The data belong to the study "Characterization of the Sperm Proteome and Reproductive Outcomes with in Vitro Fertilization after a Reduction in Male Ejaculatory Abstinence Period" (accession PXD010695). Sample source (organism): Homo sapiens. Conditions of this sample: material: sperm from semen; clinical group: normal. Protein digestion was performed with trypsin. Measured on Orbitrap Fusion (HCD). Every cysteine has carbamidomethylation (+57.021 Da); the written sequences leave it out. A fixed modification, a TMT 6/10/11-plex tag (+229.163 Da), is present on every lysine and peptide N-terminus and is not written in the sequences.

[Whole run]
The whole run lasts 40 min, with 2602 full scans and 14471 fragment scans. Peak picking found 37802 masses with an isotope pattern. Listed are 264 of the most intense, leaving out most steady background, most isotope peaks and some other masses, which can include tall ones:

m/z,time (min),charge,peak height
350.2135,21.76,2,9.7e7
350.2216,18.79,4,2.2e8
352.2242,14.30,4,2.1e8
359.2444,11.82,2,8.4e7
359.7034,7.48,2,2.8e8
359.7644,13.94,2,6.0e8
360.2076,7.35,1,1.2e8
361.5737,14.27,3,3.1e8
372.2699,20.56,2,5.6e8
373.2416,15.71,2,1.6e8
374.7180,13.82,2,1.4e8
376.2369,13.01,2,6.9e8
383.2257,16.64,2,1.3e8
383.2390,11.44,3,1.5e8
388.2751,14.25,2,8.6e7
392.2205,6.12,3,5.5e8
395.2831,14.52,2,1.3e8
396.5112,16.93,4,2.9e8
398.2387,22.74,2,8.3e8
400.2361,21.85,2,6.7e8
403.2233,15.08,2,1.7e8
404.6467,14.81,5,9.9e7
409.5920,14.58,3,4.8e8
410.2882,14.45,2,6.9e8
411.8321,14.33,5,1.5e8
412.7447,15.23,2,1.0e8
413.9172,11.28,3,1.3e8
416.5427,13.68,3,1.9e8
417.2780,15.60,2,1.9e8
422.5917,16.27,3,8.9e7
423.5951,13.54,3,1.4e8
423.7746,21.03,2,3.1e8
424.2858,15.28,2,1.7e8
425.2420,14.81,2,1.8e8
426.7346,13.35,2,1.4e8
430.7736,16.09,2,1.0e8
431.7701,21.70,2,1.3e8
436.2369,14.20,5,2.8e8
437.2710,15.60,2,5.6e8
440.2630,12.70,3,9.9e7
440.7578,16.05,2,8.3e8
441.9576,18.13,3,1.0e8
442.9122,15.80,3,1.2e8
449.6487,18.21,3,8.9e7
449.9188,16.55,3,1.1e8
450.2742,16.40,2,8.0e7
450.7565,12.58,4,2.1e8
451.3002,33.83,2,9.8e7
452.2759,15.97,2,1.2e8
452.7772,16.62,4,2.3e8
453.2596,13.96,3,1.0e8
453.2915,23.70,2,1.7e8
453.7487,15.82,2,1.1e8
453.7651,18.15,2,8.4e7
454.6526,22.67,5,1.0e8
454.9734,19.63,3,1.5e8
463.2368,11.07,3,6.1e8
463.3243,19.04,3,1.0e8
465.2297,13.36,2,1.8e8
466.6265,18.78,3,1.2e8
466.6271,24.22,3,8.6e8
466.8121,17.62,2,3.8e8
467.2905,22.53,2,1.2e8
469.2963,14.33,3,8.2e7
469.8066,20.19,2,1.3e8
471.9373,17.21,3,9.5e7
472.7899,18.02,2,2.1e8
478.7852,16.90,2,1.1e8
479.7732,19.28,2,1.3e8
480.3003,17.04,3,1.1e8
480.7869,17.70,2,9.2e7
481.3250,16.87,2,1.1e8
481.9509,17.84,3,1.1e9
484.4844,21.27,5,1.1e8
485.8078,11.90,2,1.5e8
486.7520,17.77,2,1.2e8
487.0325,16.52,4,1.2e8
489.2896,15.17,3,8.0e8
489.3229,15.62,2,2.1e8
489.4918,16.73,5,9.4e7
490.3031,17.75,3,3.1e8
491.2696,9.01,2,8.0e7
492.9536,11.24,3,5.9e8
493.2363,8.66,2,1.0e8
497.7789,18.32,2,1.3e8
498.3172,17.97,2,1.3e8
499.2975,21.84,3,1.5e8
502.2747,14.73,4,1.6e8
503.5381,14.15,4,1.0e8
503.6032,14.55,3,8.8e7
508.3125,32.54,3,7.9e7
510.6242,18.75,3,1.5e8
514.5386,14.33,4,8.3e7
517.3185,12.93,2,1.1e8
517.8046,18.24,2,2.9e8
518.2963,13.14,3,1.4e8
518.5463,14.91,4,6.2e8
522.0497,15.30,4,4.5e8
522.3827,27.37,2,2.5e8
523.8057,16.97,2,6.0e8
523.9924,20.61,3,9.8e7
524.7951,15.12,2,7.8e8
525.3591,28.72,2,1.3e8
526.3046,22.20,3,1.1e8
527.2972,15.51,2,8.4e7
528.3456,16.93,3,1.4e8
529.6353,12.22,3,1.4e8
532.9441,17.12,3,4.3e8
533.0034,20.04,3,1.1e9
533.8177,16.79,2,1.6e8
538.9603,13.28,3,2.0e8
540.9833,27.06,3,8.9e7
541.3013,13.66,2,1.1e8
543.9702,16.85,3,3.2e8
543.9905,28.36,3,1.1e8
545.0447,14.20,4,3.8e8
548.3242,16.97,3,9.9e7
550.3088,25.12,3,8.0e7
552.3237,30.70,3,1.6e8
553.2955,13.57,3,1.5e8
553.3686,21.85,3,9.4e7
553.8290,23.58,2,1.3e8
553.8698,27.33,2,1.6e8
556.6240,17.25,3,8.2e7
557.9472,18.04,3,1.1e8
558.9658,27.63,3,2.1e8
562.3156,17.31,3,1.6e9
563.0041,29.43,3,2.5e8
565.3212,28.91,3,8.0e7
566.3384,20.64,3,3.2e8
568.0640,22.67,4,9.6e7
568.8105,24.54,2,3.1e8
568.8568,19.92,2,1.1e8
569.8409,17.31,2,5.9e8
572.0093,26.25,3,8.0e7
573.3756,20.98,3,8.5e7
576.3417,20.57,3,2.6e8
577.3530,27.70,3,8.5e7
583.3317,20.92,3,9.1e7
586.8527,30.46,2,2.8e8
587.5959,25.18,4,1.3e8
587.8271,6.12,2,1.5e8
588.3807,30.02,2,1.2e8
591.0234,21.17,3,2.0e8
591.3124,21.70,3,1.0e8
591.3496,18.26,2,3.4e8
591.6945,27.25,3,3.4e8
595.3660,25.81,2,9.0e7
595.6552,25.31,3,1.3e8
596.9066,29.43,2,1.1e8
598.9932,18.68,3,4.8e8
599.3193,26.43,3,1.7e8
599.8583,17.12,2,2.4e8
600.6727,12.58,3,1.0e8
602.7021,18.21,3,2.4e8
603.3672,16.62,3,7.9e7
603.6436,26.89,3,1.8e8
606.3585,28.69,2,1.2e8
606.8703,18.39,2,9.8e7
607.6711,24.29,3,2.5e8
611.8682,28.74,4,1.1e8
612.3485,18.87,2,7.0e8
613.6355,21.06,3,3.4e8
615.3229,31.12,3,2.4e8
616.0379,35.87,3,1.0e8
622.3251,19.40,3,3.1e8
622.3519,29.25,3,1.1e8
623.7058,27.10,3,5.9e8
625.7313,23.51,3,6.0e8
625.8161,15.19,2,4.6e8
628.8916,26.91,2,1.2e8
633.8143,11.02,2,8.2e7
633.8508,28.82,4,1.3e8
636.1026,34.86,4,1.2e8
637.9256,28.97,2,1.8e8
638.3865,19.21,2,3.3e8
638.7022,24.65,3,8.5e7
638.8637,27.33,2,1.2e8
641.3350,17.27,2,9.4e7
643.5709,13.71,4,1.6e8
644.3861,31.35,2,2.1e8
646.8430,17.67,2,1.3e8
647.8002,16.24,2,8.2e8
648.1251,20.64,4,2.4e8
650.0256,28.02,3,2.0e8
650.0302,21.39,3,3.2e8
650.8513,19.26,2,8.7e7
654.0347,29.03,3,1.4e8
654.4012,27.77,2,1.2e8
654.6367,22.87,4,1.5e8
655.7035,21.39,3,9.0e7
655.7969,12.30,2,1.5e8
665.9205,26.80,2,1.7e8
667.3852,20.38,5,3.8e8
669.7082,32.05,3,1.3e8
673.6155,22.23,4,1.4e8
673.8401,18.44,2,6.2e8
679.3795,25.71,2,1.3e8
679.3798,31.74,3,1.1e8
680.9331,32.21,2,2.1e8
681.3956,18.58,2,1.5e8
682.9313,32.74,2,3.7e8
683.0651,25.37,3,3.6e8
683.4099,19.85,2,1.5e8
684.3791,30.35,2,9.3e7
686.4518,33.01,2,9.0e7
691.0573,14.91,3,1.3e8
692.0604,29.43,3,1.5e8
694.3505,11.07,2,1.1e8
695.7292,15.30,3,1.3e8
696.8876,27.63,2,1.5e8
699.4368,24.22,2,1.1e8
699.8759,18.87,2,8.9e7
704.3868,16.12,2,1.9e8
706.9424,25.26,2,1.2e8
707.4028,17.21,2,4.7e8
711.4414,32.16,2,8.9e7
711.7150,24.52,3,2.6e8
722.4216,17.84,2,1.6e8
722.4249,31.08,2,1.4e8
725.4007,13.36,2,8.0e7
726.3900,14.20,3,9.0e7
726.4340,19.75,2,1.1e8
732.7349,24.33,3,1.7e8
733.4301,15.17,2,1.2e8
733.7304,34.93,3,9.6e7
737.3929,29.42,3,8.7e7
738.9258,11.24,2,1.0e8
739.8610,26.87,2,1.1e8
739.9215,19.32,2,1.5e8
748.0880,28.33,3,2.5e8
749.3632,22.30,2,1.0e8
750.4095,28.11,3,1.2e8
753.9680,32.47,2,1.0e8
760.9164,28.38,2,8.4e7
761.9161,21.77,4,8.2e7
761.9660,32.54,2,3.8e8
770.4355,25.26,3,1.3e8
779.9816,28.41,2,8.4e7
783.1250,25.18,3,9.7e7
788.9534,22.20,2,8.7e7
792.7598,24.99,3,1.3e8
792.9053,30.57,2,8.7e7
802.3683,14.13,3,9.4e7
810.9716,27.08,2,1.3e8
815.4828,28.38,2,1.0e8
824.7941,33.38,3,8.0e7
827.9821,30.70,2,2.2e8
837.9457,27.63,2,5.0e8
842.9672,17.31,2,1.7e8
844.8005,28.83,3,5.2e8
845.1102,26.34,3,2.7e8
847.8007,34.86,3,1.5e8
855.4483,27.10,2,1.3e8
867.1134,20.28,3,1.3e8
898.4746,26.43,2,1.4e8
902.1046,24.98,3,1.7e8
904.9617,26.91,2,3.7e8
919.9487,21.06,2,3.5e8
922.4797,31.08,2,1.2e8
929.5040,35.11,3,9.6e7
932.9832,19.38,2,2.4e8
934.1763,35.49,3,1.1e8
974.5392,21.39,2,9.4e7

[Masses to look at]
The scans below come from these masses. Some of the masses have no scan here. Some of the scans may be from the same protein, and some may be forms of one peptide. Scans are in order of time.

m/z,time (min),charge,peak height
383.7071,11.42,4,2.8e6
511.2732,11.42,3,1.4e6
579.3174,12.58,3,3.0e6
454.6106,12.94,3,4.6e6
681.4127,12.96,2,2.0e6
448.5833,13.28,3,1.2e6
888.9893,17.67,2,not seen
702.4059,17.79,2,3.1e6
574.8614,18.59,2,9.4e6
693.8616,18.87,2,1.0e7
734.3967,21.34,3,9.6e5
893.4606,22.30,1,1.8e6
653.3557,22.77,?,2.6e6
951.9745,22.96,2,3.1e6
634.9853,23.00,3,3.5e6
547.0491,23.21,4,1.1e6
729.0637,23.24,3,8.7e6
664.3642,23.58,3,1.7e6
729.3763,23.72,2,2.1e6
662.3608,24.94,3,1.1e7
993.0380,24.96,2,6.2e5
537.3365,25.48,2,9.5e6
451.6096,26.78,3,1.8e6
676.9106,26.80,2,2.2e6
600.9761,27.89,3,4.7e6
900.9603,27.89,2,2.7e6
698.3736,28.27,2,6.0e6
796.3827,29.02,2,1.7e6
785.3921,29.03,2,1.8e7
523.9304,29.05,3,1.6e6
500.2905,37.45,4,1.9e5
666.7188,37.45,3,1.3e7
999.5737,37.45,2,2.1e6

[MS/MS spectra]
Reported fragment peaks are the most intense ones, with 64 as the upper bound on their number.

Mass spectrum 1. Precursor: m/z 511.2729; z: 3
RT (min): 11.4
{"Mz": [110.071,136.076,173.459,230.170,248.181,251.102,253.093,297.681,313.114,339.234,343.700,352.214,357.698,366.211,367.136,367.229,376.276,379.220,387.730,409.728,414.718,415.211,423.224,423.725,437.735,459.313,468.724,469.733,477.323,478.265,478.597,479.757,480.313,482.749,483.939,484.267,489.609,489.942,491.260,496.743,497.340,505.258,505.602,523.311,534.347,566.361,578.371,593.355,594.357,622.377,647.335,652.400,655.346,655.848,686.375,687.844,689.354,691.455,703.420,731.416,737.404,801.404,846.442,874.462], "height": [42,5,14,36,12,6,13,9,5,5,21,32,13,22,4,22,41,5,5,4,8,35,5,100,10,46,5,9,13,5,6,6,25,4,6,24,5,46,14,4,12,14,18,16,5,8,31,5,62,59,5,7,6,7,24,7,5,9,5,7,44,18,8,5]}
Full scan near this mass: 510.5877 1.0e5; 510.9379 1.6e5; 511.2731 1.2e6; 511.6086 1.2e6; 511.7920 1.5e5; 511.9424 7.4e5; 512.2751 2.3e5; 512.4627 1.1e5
Sequence: HLNHDYM[+15.9949]K
P(correct): 99%
Marked peaks: y(1)+ +K (376.276), y(2)+ +M[+15.9949] (523.311), y(3)+ +Y (686.375), y(4)+ +D (801.404), y(5)++ +H (469.733), b(1)+ +H (367.229), b(2)+ +L (480.313), b(3)+ +N (594.357), b(3)++ (297.681), b(4)+ +H (731.416), b(4)++ (366.211), b(5)+ +D (846.442), b(5)++ (423.725), b(6)++ +Y (505.258), y(2)-CH4SO+ (459.313), y(3)-CH4SO+ (622.377), y(4)-CH4SO+ (737.404), y(5)-CH4SO+ (874.462), y(5)-CH4SO++ (437.735), b(4)-NH3++ (357.698), b(5)-H2O++ (414.718), b(5)-NH3++ (415.211), b(6)-NH3++ (496.743), a(1)+ (339.234), a(3)+ (566.361), a(4)+ (703.420), precursor-CH4SO+++ (489.942), precursor-NH3+++ (505.602), int HD (253.093), int NHD (367.136), immonium H (110.071), immonium Y (136.076), intact tag (230.170)

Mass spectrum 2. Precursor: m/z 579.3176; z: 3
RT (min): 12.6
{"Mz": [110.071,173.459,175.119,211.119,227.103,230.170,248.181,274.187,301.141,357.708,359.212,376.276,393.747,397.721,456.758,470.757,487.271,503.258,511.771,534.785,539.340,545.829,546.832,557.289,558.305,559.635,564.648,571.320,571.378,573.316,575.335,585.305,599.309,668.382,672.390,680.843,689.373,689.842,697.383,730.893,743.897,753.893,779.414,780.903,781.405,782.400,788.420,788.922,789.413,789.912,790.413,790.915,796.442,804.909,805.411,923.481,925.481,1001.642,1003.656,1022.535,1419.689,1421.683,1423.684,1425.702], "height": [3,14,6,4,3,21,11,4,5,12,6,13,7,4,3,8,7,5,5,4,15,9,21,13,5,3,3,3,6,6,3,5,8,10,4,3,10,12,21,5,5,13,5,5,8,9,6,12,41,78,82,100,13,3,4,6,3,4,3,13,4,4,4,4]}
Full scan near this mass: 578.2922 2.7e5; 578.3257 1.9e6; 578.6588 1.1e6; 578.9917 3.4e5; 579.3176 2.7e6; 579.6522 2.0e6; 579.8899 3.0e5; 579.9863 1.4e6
Sequence: EQARPEQEYK
P(correct): 99%
Marked peaks: y(1)+ +K (376.276), y(2)+ +Y (539.340), y(3)+ +E (668.382), y(4)+ +Q (796.442), y(5)+ +E (925.481), y(6)+ +P (1022.535), y(6)++ (511.771), y(9)++ +QAR (689.373), b(1)+ +E (359.212), b(2)+ +Q (487.271), b(3)+ +A (558.305), b(4)++ +R (357.708), b(6)++ +PE (470.757), b(7)++ +Q (534.785), b(8)++ +E (599.309), b(9)++ +Y (680.843), y(4)-NH3+ (779.414), y(6)-NH3++ (503.258), b(4)-NH3+ (697.383), b(5)-NH3++ (397.721), b(6)-NH3+ (923.481), precursor-H2O+++ (573.316), intact tag (230.170)

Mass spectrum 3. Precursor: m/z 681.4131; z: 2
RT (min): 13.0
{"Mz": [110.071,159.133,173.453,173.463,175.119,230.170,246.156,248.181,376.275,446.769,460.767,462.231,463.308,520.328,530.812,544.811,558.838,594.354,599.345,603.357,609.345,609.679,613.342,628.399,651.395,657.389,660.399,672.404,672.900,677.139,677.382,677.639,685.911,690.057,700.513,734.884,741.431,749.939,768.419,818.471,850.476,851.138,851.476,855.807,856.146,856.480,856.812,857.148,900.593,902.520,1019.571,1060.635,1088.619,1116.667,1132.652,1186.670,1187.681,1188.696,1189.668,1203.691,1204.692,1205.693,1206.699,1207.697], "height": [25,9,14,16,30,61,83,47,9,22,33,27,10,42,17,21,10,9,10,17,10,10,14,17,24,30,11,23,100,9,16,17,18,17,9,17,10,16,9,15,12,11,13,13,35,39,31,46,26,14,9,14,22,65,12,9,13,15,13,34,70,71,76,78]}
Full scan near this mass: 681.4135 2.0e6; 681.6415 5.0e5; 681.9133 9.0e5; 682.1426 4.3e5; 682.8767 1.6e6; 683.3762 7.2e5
Sequence: LKAESEAR
P(correct): 98%
Marked peaks: y(1)+ +R (175.119), y(2)+ +A (246.156), y(4)+ +SE (462.231), y(7)+ +KAE (1019.571), b(2)+ +LK (700.513), b(4)+ +AE (900.593), b(6)+ +SE (1116.667), b(6)++ (558.838), b(7)++ +A (594.354), precursor-H2O++ (672.404), precursor-NH3++ (672.900), intact tag (230.170)

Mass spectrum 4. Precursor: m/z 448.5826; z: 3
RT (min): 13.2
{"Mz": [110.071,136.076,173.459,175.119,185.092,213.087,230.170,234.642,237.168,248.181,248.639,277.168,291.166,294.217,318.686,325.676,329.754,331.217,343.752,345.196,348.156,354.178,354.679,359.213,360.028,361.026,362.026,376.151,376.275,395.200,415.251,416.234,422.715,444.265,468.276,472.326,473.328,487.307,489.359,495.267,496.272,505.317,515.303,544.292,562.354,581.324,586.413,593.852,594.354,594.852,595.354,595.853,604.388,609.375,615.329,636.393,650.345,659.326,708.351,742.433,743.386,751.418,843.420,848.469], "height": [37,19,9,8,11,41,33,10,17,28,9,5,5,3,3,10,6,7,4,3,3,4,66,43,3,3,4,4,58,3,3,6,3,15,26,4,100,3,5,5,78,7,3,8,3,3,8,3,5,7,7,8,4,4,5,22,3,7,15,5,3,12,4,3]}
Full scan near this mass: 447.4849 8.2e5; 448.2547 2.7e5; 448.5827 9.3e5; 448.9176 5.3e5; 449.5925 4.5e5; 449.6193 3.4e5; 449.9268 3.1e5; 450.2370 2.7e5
Sequence: EHPDYPK
P(correct): 99%
Marked peaks: y(1)+ +K (376.275), y(2)+ +P (473.328), y(2)++ (237.168), y(3)+ +Y (636.393), y(4)+ +D (751.418), y(5)+ +P (848.469), b(1)+ +E (359.213), b(2)+ +H (496.272), b(2)++ (248.639), b(4)+ +PD (708.351), b(4)++ (354.679), a(1)+ (331.217), a(2)+ (468.276), int PD-CO (185.092), int PD (213.087), int PDY (376.151), immonium H (110.071), immonium Y (136.076), intact tag (230.170)

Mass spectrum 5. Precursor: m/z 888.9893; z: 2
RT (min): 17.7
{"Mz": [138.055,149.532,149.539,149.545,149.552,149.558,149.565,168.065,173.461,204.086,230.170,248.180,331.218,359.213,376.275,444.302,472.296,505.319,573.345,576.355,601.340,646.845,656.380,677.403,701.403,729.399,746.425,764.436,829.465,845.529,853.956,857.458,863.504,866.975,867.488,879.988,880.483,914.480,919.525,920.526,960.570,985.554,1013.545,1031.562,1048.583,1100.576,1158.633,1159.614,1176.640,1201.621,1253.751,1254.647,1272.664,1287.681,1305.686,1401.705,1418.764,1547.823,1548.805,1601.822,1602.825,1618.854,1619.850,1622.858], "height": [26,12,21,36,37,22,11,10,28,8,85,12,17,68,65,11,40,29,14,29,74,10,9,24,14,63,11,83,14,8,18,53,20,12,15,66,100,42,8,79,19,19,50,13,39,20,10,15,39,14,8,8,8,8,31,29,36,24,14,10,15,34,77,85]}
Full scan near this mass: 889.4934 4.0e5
Sequence: ELEQQGVSTAEK
P(correct): 99%
Marked peaks: y(1)+ +K (376.275), y(2)+ +E (505.319), y(3)+ +A (576.355), y(4)+ +T (677.403), y(5)+ +S (764.436), y(6)+ +V (863.504), y(7)+ +G (920.526), y(8)+ +Q (1048.583), y(9)+ +Q (1176.640), y(10)+ +E (1305.686), y(11)+ +L (1418.764), b(1)+ +E (359.213), b(2)+ +L (472.296), b(3)+ +E (601.340), b(4)+ +Q (729.399), b(5)+ +Q (857.458), b(6)+ +G (914.480), b(7)+ +V (1013.545), b(8)+ +S (1100.576), b(9)+ +T (1201.621), b(10)+ +A (1272.664), b(11)+ +E (1401.705), y(5)-H2O+ (746.425), y(8)-NH3+ (1031.562), y(9)-H2O+ (1158.633), y(9)-NH3+ (1159.614), y(10)-H2O+ (1287.681), b(10)-H2O+ (1254.647), a(1)+ (331.218), a(2)+ (444.302), a(3)+ (573.345), a(4)+ (701.403), a(5)+ (829.465), a(7)+ (985.554), precursor-H2O++ (879.988), precursor-NH3++ (880.483), intact tag (230.170)

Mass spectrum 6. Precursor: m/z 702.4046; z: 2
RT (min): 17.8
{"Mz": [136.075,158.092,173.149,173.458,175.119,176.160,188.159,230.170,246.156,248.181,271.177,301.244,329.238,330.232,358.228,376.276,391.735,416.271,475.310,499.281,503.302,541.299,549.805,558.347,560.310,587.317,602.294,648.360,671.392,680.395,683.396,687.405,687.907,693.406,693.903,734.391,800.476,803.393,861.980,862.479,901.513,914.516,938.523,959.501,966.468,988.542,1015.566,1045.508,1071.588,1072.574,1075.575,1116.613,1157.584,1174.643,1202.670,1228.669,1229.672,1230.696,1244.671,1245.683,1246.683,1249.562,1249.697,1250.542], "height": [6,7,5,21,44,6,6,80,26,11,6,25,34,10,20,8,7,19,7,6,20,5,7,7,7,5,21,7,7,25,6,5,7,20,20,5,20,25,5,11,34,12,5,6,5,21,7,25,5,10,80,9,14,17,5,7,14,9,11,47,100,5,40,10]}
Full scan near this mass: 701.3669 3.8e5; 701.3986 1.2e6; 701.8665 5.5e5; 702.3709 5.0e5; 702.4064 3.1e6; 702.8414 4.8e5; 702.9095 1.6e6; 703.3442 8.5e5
Sequence: VSSPTVNTTLR
P(correct): 99%
Marked peaks: y(1)+ +R (175.119), y(8)+ (901.513), y(9)+ +S (988.542), y(10)+ +S (1075.575), b(1)+ +V (329.238), b(2)+ +S (416.271), b(3)+ +S (503.302), b(6)+ +PTV (800.476), b(7)+ +N (914.516), b(8)+ +T (1015.566), b(9)+ +T (1116.613), y(1)-NH3+ (158.092), y(2)-NH3+ (271.177), y(5)-NH3+ (587.317), b(5)-H2O+ (683.396), a(1)+ (301.244), a(3)+ (475.310), precursor-H2O++ (693.406), intact tag (230.170), precursor-H2O++ M+1 (693.903)

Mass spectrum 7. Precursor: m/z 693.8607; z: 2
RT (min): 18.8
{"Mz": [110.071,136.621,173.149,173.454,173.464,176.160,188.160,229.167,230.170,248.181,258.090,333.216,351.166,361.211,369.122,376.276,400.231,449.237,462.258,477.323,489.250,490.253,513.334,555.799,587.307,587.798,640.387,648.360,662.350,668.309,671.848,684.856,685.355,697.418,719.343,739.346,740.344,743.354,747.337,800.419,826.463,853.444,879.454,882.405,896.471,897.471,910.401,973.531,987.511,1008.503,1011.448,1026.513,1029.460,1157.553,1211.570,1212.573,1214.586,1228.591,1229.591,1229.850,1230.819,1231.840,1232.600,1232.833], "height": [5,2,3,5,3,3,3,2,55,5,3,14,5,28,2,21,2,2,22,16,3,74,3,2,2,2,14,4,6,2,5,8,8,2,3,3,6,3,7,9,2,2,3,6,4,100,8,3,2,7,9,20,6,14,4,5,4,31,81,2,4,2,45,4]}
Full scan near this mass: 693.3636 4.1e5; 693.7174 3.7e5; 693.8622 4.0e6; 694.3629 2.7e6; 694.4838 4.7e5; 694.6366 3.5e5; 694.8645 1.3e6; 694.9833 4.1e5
Sequence: MEPCYTK
P(correct): 99%
Marked peaks: y(1)+ +K (376.276), y(2)+ +T (477.323), y(3)+ +Y (640.387), y(4)+ +C (800.419), y(5)+ +P (897.471), y(5)++ (449.237), y(6)+ +E (1026.513), b(1)+ +M (361.211), b(2)+ +E (490.253), b(3)+ +P (587.307), b(4)+ +C (747.337), b(5)+ +Y (910.401), b(6)+ +T (1011.448), y(5)-H2O+ (879.454), y(6)-H2O+ (1008.503), a(1)+ (333.216), a(2)+ (462.258), a(4)+ (719.343), a(5)+ (882.405), precursor-H2O++ (684.856), precursor-NH3++ (685.355), int PC (258.090), intact tag (230.170)

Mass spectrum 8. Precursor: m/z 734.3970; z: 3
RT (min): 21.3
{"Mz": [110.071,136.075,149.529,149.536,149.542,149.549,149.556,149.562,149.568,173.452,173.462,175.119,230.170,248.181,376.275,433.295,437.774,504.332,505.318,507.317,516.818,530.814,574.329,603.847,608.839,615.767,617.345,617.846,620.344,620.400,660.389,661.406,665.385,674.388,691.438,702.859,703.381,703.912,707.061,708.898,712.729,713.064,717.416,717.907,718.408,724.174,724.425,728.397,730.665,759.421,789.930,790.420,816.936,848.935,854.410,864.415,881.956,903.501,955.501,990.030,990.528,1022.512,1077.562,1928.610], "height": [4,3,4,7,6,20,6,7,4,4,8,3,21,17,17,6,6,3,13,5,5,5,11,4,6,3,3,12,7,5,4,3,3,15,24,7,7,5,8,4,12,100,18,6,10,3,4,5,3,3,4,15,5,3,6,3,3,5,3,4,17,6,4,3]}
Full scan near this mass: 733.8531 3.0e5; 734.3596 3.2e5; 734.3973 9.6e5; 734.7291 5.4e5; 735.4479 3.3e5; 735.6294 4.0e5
Sequence: EKASWSSLSM[+15.9949]DEK
P(correct): 99%
Marked peaks: y(1)+ +K (376.275), y(2)+ +E (505.318), y(3)+ +D (620.344), y(5)+ +SM[+15.9949] (854.410), b(4)++ (437.774), b(5)++ +W (530.814), b(6)++ +S (574.329), b(7)++ +S (617.846), b(8)++ +L (674.388), b(9)++ +S (717.907), b(11)++ +M[+15.9949]D (848.935), y(4)-CH4SO+ (703.381), y(5)-CH4SO+ (790.420), y(6)-CH4SO+ (903.501), y(7)-CH4SO+ (990.528), y(8)-CH4SO+ (1077.562), b(7)-H2O++ (608.839), b(8)-H2O++ (665.385), b(9)-H2O++ (708.898), precursor-CH4SO+++ (713.064), precursor-H2O+++ (728.397), intact tag (230.170), b(9)++ M+1 (718.408)

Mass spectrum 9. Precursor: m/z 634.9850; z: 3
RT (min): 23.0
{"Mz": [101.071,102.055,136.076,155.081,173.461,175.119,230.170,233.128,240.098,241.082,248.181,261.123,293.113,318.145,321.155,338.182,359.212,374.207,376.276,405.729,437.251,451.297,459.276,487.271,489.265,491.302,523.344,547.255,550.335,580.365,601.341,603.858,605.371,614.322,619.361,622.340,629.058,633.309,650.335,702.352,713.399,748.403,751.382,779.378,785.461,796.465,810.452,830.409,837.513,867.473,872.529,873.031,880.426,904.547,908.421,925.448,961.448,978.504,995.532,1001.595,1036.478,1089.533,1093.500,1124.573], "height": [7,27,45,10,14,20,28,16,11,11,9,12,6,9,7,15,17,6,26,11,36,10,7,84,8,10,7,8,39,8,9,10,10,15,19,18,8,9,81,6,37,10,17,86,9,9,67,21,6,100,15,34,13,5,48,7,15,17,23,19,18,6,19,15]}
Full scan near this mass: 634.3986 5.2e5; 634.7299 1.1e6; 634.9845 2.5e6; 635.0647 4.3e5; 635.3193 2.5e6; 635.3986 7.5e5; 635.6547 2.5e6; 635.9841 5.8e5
Sequence: EQYEEQGPYIVYR
P(correct): 99%
Marked peaks: y(1)+ +R (175.119), y(2)+ +Y (338.182), y(3)+ +V (437.251), y(4)+ +I (550.335), y(5)+ +Y (713.399), y(6)+ +P (810.452), y(6)++ (405.729), y(7)+ +G (867.473), y(8)+ +Q (995.532), y(9)+ +E (1124.573), b(1)+ +E (359.212), b(2)+ +Q (487.271), b(3)+ +Y (650.335), b(4)+ +E (779.378), b(5)+ +E (908.421), b(6)+ +Q (1036.478), b(7)+ +G (1093.500), y(2)-NH3+ (321.155), y(8)-NH3+ (978.504), b(3)-NH3+ (633.309), a(2)+ (459.276), a(3)+ (622.340), a(4)+ (751.382), a(5)+ (880.426), int GP (155.081), int PY-CO (233.128), int PY (261.123), int YE (293.113), int GPY (318.145), int PYI (374.207), immonium Q (101.071), immonium E (102.055), immonium Y (136.076), intact tag (230.170)

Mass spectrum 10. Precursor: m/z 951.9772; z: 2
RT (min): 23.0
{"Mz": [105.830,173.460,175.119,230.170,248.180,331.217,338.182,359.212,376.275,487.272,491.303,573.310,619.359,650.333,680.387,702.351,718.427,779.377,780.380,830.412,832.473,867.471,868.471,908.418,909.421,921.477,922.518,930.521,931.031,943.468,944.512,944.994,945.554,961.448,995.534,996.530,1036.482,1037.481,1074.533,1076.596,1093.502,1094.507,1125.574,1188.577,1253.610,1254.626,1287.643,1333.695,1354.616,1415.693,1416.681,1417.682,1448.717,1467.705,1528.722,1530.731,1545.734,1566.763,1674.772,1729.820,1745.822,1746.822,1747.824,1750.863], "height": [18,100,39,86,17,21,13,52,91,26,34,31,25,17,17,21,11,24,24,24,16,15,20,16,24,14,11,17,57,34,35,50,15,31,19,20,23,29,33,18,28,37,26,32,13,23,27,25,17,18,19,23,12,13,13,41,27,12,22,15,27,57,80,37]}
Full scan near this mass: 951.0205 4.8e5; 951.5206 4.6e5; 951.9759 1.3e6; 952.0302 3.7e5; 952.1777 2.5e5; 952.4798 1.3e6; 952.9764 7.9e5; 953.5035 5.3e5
Same neutral mass as scan 9, in a different charge state and at about the same time. Shared peaks include scan 9's b(4)+, b(5)+, b(6)+, b(7)+, y(1)+, y(2)+, y(7)+ and y(8)+.
Sequence: EQYEEQGPYIVYR
P(correct): 99%
Marked peaks: y(1)+ +R (175.119), y(2)+ +Y (338.182), y(7)+ (867.471), y(8)+ +Q (995.534), y(10)+ +EE (1253.610), y(11)+ +Y (1416.681), b(1)+ +E (359.212), b(2)+ +Q (487.272), b(3)+ +Y (650.333), b(4)+ +E (779.377), b(5)+ +E (908.418), b(6)+ +Q (1036.482), b(7)+ +G (1093.502), a(1)+ (331.217), precursor-NH3++ (943.468), intact tag (230.170), b(4)+ M+1 (780.380), y(8)+ M+1 (996.530), b(6)+ M+1 (1037.481), b(7)+ M+1 (1094.507), y(11)+ M+1 (1417.682)

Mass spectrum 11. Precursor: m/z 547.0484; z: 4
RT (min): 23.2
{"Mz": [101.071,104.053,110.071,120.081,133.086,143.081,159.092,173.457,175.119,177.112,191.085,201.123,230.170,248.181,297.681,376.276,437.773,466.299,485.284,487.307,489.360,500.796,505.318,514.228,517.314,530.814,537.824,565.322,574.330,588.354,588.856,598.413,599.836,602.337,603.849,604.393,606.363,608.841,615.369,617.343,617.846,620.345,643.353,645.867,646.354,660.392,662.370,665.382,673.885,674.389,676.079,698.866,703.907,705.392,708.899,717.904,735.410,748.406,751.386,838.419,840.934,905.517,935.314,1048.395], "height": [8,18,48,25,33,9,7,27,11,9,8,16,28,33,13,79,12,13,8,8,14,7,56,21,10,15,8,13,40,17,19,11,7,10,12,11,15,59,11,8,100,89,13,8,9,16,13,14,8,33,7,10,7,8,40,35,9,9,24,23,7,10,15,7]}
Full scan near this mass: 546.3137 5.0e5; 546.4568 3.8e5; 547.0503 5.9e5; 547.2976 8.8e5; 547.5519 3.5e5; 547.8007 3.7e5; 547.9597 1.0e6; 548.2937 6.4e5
Against scan 8, the neutral mass is about 16.00 Da lighter. Recurring here: that scan's b(5)++, b(6)++, b(7)++, b(8)++, b(9)++, y(1)+, y(2)+ and y(3)+. Moved by the same mass, divided by the ion's charge: scan 8's b(11)++ to 840.934, y(5)+ to 838.419.
Sequence: EKASWSSLSMDEK
P(correct): 99%
Marked peaks: y(1)+ +K (376.276), y(2)+ +E (505.318), y(3)+ +D (620.345), y(4)+ +M (751.386), y(5)+ +S (838.419), b(4)++ (437.773), b(5)++ +W (530.814), b(6)++ +S (574.330), b(7)++ +S (617.846), b(8)++ +L (674.389), b(9)++ +S (717.904), b(11)++ +MD (840.934), y(2)-H2O+ (487.307), y(3)-H2O+ (602.337), b(6)-H2O++ (565.322), b(7)-H2O++ (608.841), b(8)-H2O++ (665.382), b(9)-H2O++ (708.899), int SL (201.123), immonium M (104.053), immonium W (159.092), intact tag (230.170)

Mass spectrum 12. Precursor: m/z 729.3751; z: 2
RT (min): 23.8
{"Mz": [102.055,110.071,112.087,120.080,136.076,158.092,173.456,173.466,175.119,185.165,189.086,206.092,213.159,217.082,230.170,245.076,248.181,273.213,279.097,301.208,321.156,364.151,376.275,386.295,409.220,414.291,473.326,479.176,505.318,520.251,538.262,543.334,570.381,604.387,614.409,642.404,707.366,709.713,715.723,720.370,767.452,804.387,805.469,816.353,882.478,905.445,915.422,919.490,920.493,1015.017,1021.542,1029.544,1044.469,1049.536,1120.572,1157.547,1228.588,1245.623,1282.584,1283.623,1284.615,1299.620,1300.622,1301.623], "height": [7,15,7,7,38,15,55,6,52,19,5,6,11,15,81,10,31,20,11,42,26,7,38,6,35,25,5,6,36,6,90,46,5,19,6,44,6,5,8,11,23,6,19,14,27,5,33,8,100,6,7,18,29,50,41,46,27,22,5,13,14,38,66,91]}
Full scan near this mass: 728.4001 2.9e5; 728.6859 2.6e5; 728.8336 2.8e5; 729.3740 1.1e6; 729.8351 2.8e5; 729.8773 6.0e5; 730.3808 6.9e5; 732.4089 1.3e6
Sequence: ALEVYDEAYR
P(correct): 99%
Marked peaks: y(1)+ +R (175.119), y(3)+ +AY (409.220), y(4)+ +E (538.262), y(6)+ +YD (816.353), y(7)+ +V (915.422), y(8)+ +E (1044.469), y(9)+ +L (1157.547), b(1)+ +A (301.208), b(2)+ +L (414.291), b(3)+ +E (543.334), b(4)+ +V (642.404), b(5)+ +Y (805.469), b(6)+ +D (920.493), b(7)+ +E (1049.536), b(8)+ +A (1120.572), y(1)-NH3+ (158.092), y(2)-NH3+ (321.156), y(4)-H2O+ (520.251), a(1)+ (273.213), a(2)+ (386.295), a(4)+ (614.409), a(7)+ (1021.542), precursor-H2O++ (720.370), int DE-CO (217.082), int DE (245.076), int YD (279.097), int EAY (364.151), int YDEA (479.176), immonium E (102.055), immonium R-NH3 (112.087), immonium Y (136.076), intact tag (230.170)

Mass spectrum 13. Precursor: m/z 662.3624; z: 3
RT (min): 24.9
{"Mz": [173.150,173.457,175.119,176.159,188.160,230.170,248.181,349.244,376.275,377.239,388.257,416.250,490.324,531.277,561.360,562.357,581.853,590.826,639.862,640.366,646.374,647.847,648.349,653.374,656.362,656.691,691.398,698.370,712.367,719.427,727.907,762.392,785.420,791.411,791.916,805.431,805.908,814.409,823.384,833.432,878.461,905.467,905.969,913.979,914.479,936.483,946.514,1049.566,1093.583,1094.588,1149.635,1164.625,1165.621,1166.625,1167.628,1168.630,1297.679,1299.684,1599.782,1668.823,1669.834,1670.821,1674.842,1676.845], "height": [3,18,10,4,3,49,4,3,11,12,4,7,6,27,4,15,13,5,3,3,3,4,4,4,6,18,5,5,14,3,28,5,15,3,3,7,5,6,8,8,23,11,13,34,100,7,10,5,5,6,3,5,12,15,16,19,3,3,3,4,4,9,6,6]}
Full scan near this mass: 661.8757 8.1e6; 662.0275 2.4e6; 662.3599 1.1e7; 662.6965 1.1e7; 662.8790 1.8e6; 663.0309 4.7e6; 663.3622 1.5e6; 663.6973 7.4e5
Sequence: WDYEKNEWK
P(correct): 99%
Marked peaks: y(1)+ +K (376.275), y(2)+ +W (562.357), y(3)+ +E (691.398), y(5)++ +KN (581.853), y(6)++ +E (646.374), y(7)++ +Y (727.907), y(8)++ +D (785.420), b(1)+ +W (416.250), b(2)+ +D (531.277), b(4)+ +YE (823.384), b(5)++ +K (590.826), b(6)++ +N (647.847), b(7)++ +E (712.367), a(1)+ (388.257), precursor-H2O+++ (656.362), precursor-NH3+++ (656.691), intact tag (230.170), b(6)++ M+1 (648.349)
Another precursor seems to contribute: FIAGTGCLVR [z=2] - y(1)+ (175.119), b(2)+ (490.324), b(3)+ (561.360), b(5)+ (719.427), y(7)+ (762.392), y(8)+ (833.432), b(7)+ (936.483), y(9)+ (946.514), b(8)+ (1049.566)

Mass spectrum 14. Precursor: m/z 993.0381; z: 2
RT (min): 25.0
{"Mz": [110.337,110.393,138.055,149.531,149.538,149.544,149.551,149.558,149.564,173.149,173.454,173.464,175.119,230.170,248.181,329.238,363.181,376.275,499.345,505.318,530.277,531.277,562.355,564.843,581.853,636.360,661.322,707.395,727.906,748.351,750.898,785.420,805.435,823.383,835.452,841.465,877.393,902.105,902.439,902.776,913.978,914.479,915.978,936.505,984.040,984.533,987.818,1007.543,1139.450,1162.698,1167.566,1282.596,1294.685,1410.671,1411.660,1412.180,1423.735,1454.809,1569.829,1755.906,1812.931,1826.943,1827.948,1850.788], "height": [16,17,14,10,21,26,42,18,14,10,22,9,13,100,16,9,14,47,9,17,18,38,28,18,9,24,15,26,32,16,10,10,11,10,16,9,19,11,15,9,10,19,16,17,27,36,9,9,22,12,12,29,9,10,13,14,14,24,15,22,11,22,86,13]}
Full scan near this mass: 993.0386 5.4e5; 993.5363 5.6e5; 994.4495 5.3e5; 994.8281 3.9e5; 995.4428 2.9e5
The same neutral mass as scan 13, at another charge and at about the same time. Recurring here: scan 13's b(2)+, b(4)+, y(1)+, y(2)+, y(5)++, y(7)++ and y(8)++.
Sequence: WDYEKNEWK
P(correct): 99%
Marked peaks: y(1)+ +K (376.275), y(2)+ +W (562.355), y(4)+ +NE (805.435), y(5)+ +K (1162.698), y(5)++ (581.853), y(7)+ +YE (1454.809), y(7)++ (727.906), y(8)+ +D (1569.829), y(8)++ (785.420), b(2)+ +WD (531.277), b(4)+ +YE (823.383), b(6)+ +KN (1294.685), b(7)+ +E (1423.735), precursor-H2O++ (984.040), precursor-NH3++ (984.533), intact tag (230.170)

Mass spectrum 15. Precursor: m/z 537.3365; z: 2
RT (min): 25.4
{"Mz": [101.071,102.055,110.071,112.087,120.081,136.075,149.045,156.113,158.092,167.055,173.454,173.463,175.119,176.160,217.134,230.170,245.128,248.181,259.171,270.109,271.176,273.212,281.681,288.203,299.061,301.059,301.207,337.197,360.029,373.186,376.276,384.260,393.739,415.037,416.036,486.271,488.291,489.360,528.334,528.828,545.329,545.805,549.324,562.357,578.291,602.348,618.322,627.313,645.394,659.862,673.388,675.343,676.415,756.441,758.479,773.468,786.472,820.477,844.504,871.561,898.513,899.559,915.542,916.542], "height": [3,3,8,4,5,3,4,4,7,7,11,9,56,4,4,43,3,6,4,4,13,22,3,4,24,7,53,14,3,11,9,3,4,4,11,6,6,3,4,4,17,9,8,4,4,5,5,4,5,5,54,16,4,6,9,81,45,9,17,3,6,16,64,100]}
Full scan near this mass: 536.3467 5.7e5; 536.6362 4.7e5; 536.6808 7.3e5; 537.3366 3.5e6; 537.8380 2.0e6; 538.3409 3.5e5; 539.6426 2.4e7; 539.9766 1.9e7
Sequence: APFQIIR
P(correct): 99%
Marked peaks: y(1)+ +R (175.119), y(2)+ +I (288.203), y(5)+ +FQI (676.415), y(6)+ +P (773.468), b(1)+ +A (301.207), b(3)+ +PF (545.329), b(4)+ +Q (673.388), b(5)+ +I (786.472), b(6)+ +I (899.559), y(1)-NH3+ (158.092), y(2)-NH3+ (271.176), y(3)-NH3+ (384.260), y(6)-NH3+ (756.441), a(1)+ (273.212), a(4)+ (645.394), a(5)+ (758.479), a(6)+ (871.561), precursor-H2O++ (528.334), precursor-NH3++ (528.828), int PF-CO (217.134), int PF (245.128), int PFQ (373.186), int PFQI (486.271), immonium Q (101.071), immonium R-NH3 (112.087), immonium F (120.081), intact tag (230.170)

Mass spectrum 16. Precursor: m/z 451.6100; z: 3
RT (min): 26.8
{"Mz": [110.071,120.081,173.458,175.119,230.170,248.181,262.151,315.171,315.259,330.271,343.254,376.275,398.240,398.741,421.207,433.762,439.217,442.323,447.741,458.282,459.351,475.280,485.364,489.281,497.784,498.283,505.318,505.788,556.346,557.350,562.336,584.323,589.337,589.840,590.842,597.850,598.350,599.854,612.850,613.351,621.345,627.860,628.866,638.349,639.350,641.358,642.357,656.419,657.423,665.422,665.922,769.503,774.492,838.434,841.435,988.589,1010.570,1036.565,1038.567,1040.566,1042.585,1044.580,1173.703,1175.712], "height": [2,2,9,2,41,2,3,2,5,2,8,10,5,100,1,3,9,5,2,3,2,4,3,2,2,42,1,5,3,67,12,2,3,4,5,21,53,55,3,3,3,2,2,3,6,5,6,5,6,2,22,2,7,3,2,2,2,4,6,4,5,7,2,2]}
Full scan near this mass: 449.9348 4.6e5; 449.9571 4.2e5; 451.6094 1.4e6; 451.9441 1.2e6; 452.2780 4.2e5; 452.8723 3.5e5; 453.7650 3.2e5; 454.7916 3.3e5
Sequence: IVDVIGEK with a sodium ion in place of a proton (+21.982 Da) (unlocalised)
P(correct): 90%
Marked peaks: y(1)+ +K (376.275), y(3)+ +GE[+21.9819] (584.323), y(5)++ +VI (398.741), y(7)+ +VD (1010.570), y(7)++ (505.788), b(1)+ +I (343.254), b(2)+ +V (442.323), b(3)+ +D (557.350), b(4)+ +V (656.419), b(5)+ +I (769.503), y(6)-NH3++ (447.741), a(1)+ (315.259), int VIGE[+21.9819] (421.207), intact tag (230.170)

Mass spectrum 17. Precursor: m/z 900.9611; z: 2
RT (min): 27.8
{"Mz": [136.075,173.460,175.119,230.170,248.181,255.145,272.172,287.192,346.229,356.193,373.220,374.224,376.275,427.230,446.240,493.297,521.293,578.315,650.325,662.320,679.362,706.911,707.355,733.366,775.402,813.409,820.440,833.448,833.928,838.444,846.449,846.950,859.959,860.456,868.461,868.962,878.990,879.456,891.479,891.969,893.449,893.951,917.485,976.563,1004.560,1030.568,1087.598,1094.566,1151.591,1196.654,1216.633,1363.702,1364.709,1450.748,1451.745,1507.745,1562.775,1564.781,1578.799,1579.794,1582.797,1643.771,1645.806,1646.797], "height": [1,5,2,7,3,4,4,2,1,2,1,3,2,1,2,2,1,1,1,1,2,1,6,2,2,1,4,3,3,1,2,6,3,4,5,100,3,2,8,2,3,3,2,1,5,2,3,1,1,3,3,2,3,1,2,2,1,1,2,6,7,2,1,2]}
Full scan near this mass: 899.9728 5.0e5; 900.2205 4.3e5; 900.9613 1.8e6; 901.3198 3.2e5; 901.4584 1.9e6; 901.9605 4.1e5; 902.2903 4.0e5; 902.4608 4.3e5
Sequence: GSFGELALM[+15.9949]YNTPR
P(correct): 99%
Marked peaks: y(1)+ +R (175.119), y(2)+ +P (272.172), y(3)+ +T (373.220), y(5)+ +YN (650.325), y(9)+ (1094.566), b(1)+ +G (287.192), b(2)+ +S (374.224), b(3)+ +F (521.293), b(4)+ +G (578.315), b(5)+ +E (707.355), b(6)+ +L (820.440), b(7)+ +A (891.479), b(8)+ +L (1004.560), b(9)+ +M[+15.9949] (1151.591), y(2)-NH3+ (255.145), y(3)-NH3+ (356.193), y(6)-CH4SO+ (733.366), y(7)-CH4SO+ (846.449), y(8)-CH4SO+ (917.485), y(9)-CH4SO+ (1030.568), y(11)-CH4SO+ (1216.633), y(12)-CH4SO+ (1363.702), b(9)-CH4SO+ (1087.598), b(11)-CH4SO+ (1364.709), a(2)+ (346.229), a(3)+ (493.297), a(5)+ (679.362), a(8)+ (976.563), precursor-CH4SO++ (868.962), immonium Y (136.075), intact tag (230.170)

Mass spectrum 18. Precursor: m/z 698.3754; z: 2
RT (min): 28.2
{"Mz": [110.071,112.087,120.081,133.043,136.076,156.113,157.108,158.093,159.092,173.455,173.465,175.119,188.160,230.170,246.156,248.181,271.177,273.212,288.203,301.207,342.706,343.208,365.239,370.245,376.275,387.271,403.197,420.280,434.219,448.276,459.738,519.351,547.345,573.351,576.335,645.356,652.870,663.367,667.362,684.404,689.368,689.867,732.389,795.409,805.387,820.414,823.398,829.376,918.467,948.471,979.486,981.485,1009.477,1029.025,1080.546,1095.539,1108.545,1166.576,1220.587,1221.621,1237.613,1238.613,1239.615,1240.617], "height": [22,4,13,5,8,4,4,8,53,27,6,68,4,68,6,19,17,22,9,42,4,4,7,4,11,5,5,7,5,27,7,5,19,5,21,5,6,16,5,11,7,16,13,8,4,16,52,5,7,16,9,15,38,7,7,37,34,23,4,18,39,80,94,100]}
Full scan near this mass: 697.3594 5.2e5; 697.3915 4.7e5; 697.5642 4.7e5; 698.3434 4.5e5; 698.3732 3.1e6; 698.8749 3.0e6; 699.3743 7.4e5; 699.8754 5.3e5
Sequence: AFQSCWVLR
P(correct): 99%
Marked peaks: y(1)+ +R (175.119), y(2)+ +L (288.203), y(3)+ +V (387.271), y(4)+ +W (573.351), y(6)+ +SC (820.414), y(7)+ +Q (948.471), y(8)+ +F (1095.539), b(1)+ +A (301.207), b(2)+ +F (448.276), b(3)+ +Q (576.335), b(4)+ +S (663.367), b(5)+ +C (823.398), b(6)+ +W (1009.477), b(7)+ +V (1108.545), b(8)+ +L (1221.621), y(1)-H2O+ (157.108), y(1)-NH3+ (158.093), y(2)-NH3+ (271.177), y(3)-NH3+ (370.245), b(4)-H2O+ (645.356), b(5)-H2O+ (805.387), a(1)+ (273.212), a(2)+ (420.280), a(6)+ (981.485), a(7)+ (1080.546), precursor-H2O++ (689.368), precursor-NH3++ (689.867), immonium R-NH3 (112.087), immonium F (120.081), immonium C(cam) (133.043), immonium W (159.092), intact tag (230.170)

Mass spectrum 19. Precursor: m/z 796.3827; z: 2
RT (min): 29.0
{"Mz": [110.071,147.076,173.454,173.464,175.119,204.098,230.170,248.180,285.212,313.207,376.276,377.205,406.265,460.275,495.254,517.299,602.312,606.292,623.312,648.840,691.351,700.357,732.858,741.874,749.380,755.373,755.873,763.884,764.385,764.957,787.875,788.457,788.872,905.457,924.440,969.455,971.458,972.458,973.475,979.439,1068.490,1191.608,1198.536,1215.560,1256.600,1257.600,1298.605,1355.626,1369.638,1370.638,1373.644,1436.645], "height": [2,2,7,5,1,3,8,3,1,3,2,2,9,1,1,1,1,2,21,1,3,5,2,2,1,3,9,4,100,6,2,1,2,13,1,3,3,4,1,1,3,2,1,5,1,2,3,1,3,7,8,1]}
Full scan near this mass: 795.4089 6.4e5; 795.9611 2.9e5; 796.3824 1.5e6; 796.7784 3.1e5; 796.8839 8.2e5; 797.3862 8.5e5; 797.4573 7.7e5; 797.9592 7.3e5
Sequence: not identified

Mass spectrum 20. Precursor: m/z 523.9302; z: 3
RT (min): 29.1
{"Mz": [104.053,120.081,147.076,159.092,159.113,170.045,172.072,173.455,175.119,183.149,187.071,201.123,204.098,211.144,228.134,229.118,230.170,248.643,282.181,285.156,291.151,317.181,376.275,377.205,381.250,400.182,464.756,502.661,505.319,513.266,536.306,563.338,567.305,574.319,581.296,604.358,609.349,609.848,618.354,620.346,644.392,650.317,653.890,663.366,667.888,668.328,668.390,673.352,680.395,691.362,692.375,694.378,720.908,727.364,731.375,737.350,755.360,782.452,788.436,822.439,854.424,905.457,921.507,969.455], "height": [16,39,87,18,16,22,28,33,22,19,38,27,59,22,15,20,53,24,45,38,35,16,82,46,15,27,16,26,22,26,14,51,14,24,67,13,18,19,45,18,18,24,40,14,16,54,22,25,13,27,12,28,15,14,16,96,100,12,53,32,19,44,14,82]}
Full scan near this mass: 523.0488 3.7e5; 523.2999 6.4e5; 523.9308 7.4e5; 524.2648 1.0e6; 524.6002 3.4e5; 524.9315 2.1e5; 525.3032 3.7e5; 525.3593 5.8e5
Sequence: M[+15.9949]FGSSVDLGNLGQ
P(correct): 99%
Marked peaks: y(1)+ +Q (147.076), y(2)+ +G (204.098), y(3)+ +L (317.181), b(1)+ +M[+15.9949] (377.205), b(3)+ +FG (581.296), b(4)+ +S (668.328), b(5)+ +S (755.360), b(6)+ +V (854.424), b(7)+ +D (969.455), y(2)-NH3+ (187.071), b(4)-H2O+ (650.317), b(5)-CH4SO+ (691.362), b(5)-H2O+ (737.350), b(7)-CH4SO+ (905.457), a(5)+ (727.364), int LGN (285.156), int DLGN (400.182), immonium M (104.053), immonium F (120.081), intact tag (230.170)

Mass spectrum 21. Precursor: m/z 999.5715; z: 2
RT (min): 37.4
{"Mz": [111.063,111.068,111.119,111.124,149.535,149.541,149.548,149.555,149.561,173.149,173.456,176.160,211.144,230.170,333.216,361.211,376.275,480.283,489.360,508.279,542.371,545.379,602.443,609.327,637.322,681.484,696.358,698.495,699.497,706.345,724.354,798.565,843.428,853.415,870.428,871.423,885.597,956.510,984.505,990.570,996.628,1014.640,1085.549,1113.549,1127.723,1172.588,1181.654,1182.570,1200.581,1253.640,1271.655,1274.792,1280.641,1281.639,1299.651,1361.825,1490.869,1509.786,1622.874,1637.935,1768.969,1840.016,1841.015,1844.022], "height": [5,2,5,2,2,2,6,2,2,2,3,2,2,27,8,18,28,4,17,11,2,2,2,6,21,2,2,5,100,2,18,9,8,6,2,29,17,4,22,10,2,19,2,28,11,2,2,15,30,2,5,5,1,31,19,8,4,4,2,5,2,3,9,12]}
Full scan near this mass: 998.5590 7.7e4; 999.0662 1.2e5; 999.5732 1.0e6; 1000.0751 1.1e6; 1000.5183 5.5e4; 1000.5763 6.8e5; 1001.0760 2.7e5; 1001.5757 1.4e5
Sequence: MFESFIESVPLLK
P(correct): 99%
Marked peaks: y(1)+ +K (376.275), y(2)+ +L (489.360), y(3)+ +L (602.443), y(4)+ +P (699.497), y(5)+ +V (798.565), y(6)+ +S (885.597), y(7)+ +E (1014.640), y(8)+ +I (1127.723), y(9)+ +F (1274.792), y(10)+ +S (1361.825), y(11)+ +E (1490.869), y(12)+ +F (1637.935), b(1)+ +M (361.211), b(2)+ +F (508.279), b(3)+ +E (637.322), b(4)+ +S (724.354), b(5)+ +F (871.423), b(6)+ +I (984.505), b(7)+ +E (1113.549), b(8)+ +S (1200.581), b(9)+ +V (1299.651), b(11)+ +PL (1509.786), b(12)+ +L (1622.874), y(4)-H2O+ (681.484), y(7)-H2O+ (996.628), b(4)-H2O+ (706.345), b(5)-H2O+ (853.415), b(8)-H2O+ (1182.570), b(9)-H2O+ (1281.639), a(1)+ (333.216), a(2)+ (480.283), a(3)+ (609.327), a(4)+ (696.358), a(5)+ (843.428), a(6)+ (956.510), a(7)+ (1085.549), a(8)+ (1172.588), a(9)+ (1271.655), precursor-H2O++ (990.570), int PL (211.144), intact tag (230.170)

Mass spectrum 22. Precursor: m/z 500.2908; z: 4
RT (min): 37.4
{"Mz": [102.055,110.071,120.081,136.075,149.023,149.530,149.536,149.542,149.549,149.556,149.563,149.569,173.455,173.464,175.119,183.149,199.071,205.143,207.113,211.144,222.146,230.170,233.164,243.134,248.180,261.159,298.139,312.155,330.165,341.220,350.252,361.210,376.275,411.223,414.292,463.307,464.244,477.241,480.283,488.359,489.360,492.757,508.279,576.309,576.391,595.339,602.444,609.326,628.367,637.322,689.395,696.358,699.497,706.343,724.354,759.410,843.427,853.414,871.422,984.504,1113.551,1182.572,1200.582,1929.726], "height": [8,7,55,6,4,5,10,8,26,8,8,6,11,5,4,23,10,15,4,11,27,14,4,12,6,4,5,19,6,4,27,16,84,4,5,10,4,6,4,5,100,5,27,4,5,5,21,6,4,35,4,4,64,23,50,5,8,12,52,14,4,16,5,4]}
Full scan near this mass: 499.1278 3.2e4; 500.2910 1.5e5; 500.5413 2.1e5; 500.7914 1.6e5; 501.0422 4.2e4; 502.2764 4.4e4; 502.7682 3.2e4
Same neutral mass as scan 21, at another charge and at about the same time. The peaks in common include scan 21's b(5)+, b(6)+, b(7)+, b(8)+, y(1)+, y(2)+, y(3)+ and y(4)+.
Sequence: MFESFIESVPLLK
P(correct): 99%
Marked peaks: y(1)+ +K (376.275), y(2)+ +L (489.360), y(3)+ +L (602.444), y(4)+ +P (699.497), y(4)++ (350.252), b(1)+ +M (361.210), b(2)+ +F (508.279), b(3)+ +E (637.322), b(4)+ +S (724.354), b(5)+ +F (871.422), b(6)+ +I (984.504), b(7)+ +E (1113.551), b(8)+ +S (1200.582), b(4)-H2O+ (706.343), b(5)-H2O+ (853.414), b(8)-H2O+ (1182.572), a(2)+ (480.283), a(3)+ (609.326), a(4)+ (696.358), a(5)+ (843.427), int PL-CO (183.149), int PL (211.144), int FI-CO (233.164), int IE (243.134), int FI (261.159), int IES-H2O (312.155), int IES (330.165), immonium E (102.055), immonium F (120.081), intact tag (230.170)

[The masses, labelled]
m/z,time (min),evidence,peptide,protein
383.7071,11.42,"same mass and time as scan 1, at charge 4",HLNHDYM[+15.9949]K,NIBAN1
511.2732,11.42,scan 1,HLNHDYM[+15.9949]K,NIBAN1
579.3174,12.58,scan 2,EQARPEQEYK,ACTL9
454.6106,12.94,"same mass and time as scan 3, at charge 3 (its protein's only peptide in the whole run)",LKAESEAR,CIMIP1 (rests on one peptide)
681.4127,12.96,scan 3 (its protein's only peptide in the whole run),LKAESEAR,CIMIP1 (rests on one peptide)
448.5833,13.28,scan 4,EHPDYPK,TTC21A
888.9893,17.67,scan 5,ELEQQGVSTAEK,TTC21A
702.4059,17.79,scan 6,VSSPTVNTTLR,KLC4
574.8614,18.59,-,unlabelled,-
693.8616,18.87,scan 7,MEPCYTK,NIBAN1
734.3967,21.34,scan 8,EKASWSSLSM[+15.9949]DEK,COX4I1
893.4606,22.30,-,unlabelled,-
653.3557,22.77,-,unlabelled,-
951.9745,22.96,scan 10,EQYEEQGPYIVYR,ACTL9
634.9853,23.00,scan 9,EQYEEQGPYIVYR,ACTL9
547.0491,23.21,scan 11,EKASWSSLSMDEK,COX4I1
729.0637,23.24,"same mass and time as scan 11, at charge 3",EKASWSSLSMDEK,COX4I1
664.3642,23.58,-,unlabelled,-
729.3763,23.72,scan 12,ALEVYDEAYR,TTC21A
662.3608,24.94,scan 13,WDYEKNEWK,COX4I1
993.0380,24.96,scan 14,WDYEKNEWK,COX4I1
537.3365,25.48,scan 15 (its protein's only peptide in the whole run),APFQIIR,PTER (rests on one peptide)
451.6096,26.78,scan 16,"IVDVIGEK and a sodium ion in place of a proton (+21.982 Da), position not fixed by the fragments",PRKAR2A
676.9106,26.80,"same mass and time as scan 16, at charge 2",IVDVIGEK + a sodium ion in place of a proton (+21.982 Da) (site open),PRKAR2A
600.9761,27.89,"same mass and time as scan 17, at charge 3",GSFGELALM[+15.9949]YNTPR,PRKAR2A (or a close relative)
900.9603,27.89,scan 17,GSFGELALM[+15.9949]YNTPR,PRKAR2A (or a close relative)
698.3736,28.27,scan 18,AFQSCWVLR,ACTL9
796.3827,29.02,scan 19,unlabelled,-
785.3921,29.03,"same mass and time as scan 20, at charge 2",M[+15.9949]FGSSVDLGNLGQ,PRKAR2A
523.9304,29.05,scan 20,M[+15.9949]FGSSVDLGNLGQ,PRKAR2A
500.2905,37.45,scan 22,MFESFIESVPLLK,PRKAR2A
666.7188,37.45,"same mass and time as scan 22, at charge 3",MFESFIESVPLLK,PRKAR2A
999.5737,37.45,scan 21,MFESFIESVPLLK,PRKAR2A

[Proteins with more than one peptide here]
- Scans 1 and 7: 2 peptides of Protein Niban 1 (NIBAN1, Q9BZQ8). These scans cover residues 197-204 and 406-412 of its 928 residues.
- Scans 2, 9, 10 and 18: 3 peptides of Actin-like protein 9 (ACTL9, Q8TC94). These scans cover residues 268-277 and 392-413 of its 416 residues.
- Scans 4, 5 and 12: 3 peptides of Tetratricopeptide repeat protein 21A (TTC21A, Q8NDW8). These scans cover residues 747-756, 1099-1110 and 1299-1305 of its 1320 residues.
- Scans 8, 11, 13 and 14: 2 peptides of Cytochrome c oxidase subunit 4 isoform 1, mitochondrial (COX4I1, P13073). These scans cover residues 66-78 and 160-168 of its 169 residues.
- Scans 16, 17, 20, 21 and 22: 4 peptides of cAMP-dependent protein kinase type II-alpha regulatory subunit (PRKAR2A, P13861). These scans cover residues 204-217, 251-263, 273-280 and 392-404 of its 404 residues. 1 of the peptides could also come from a close relative.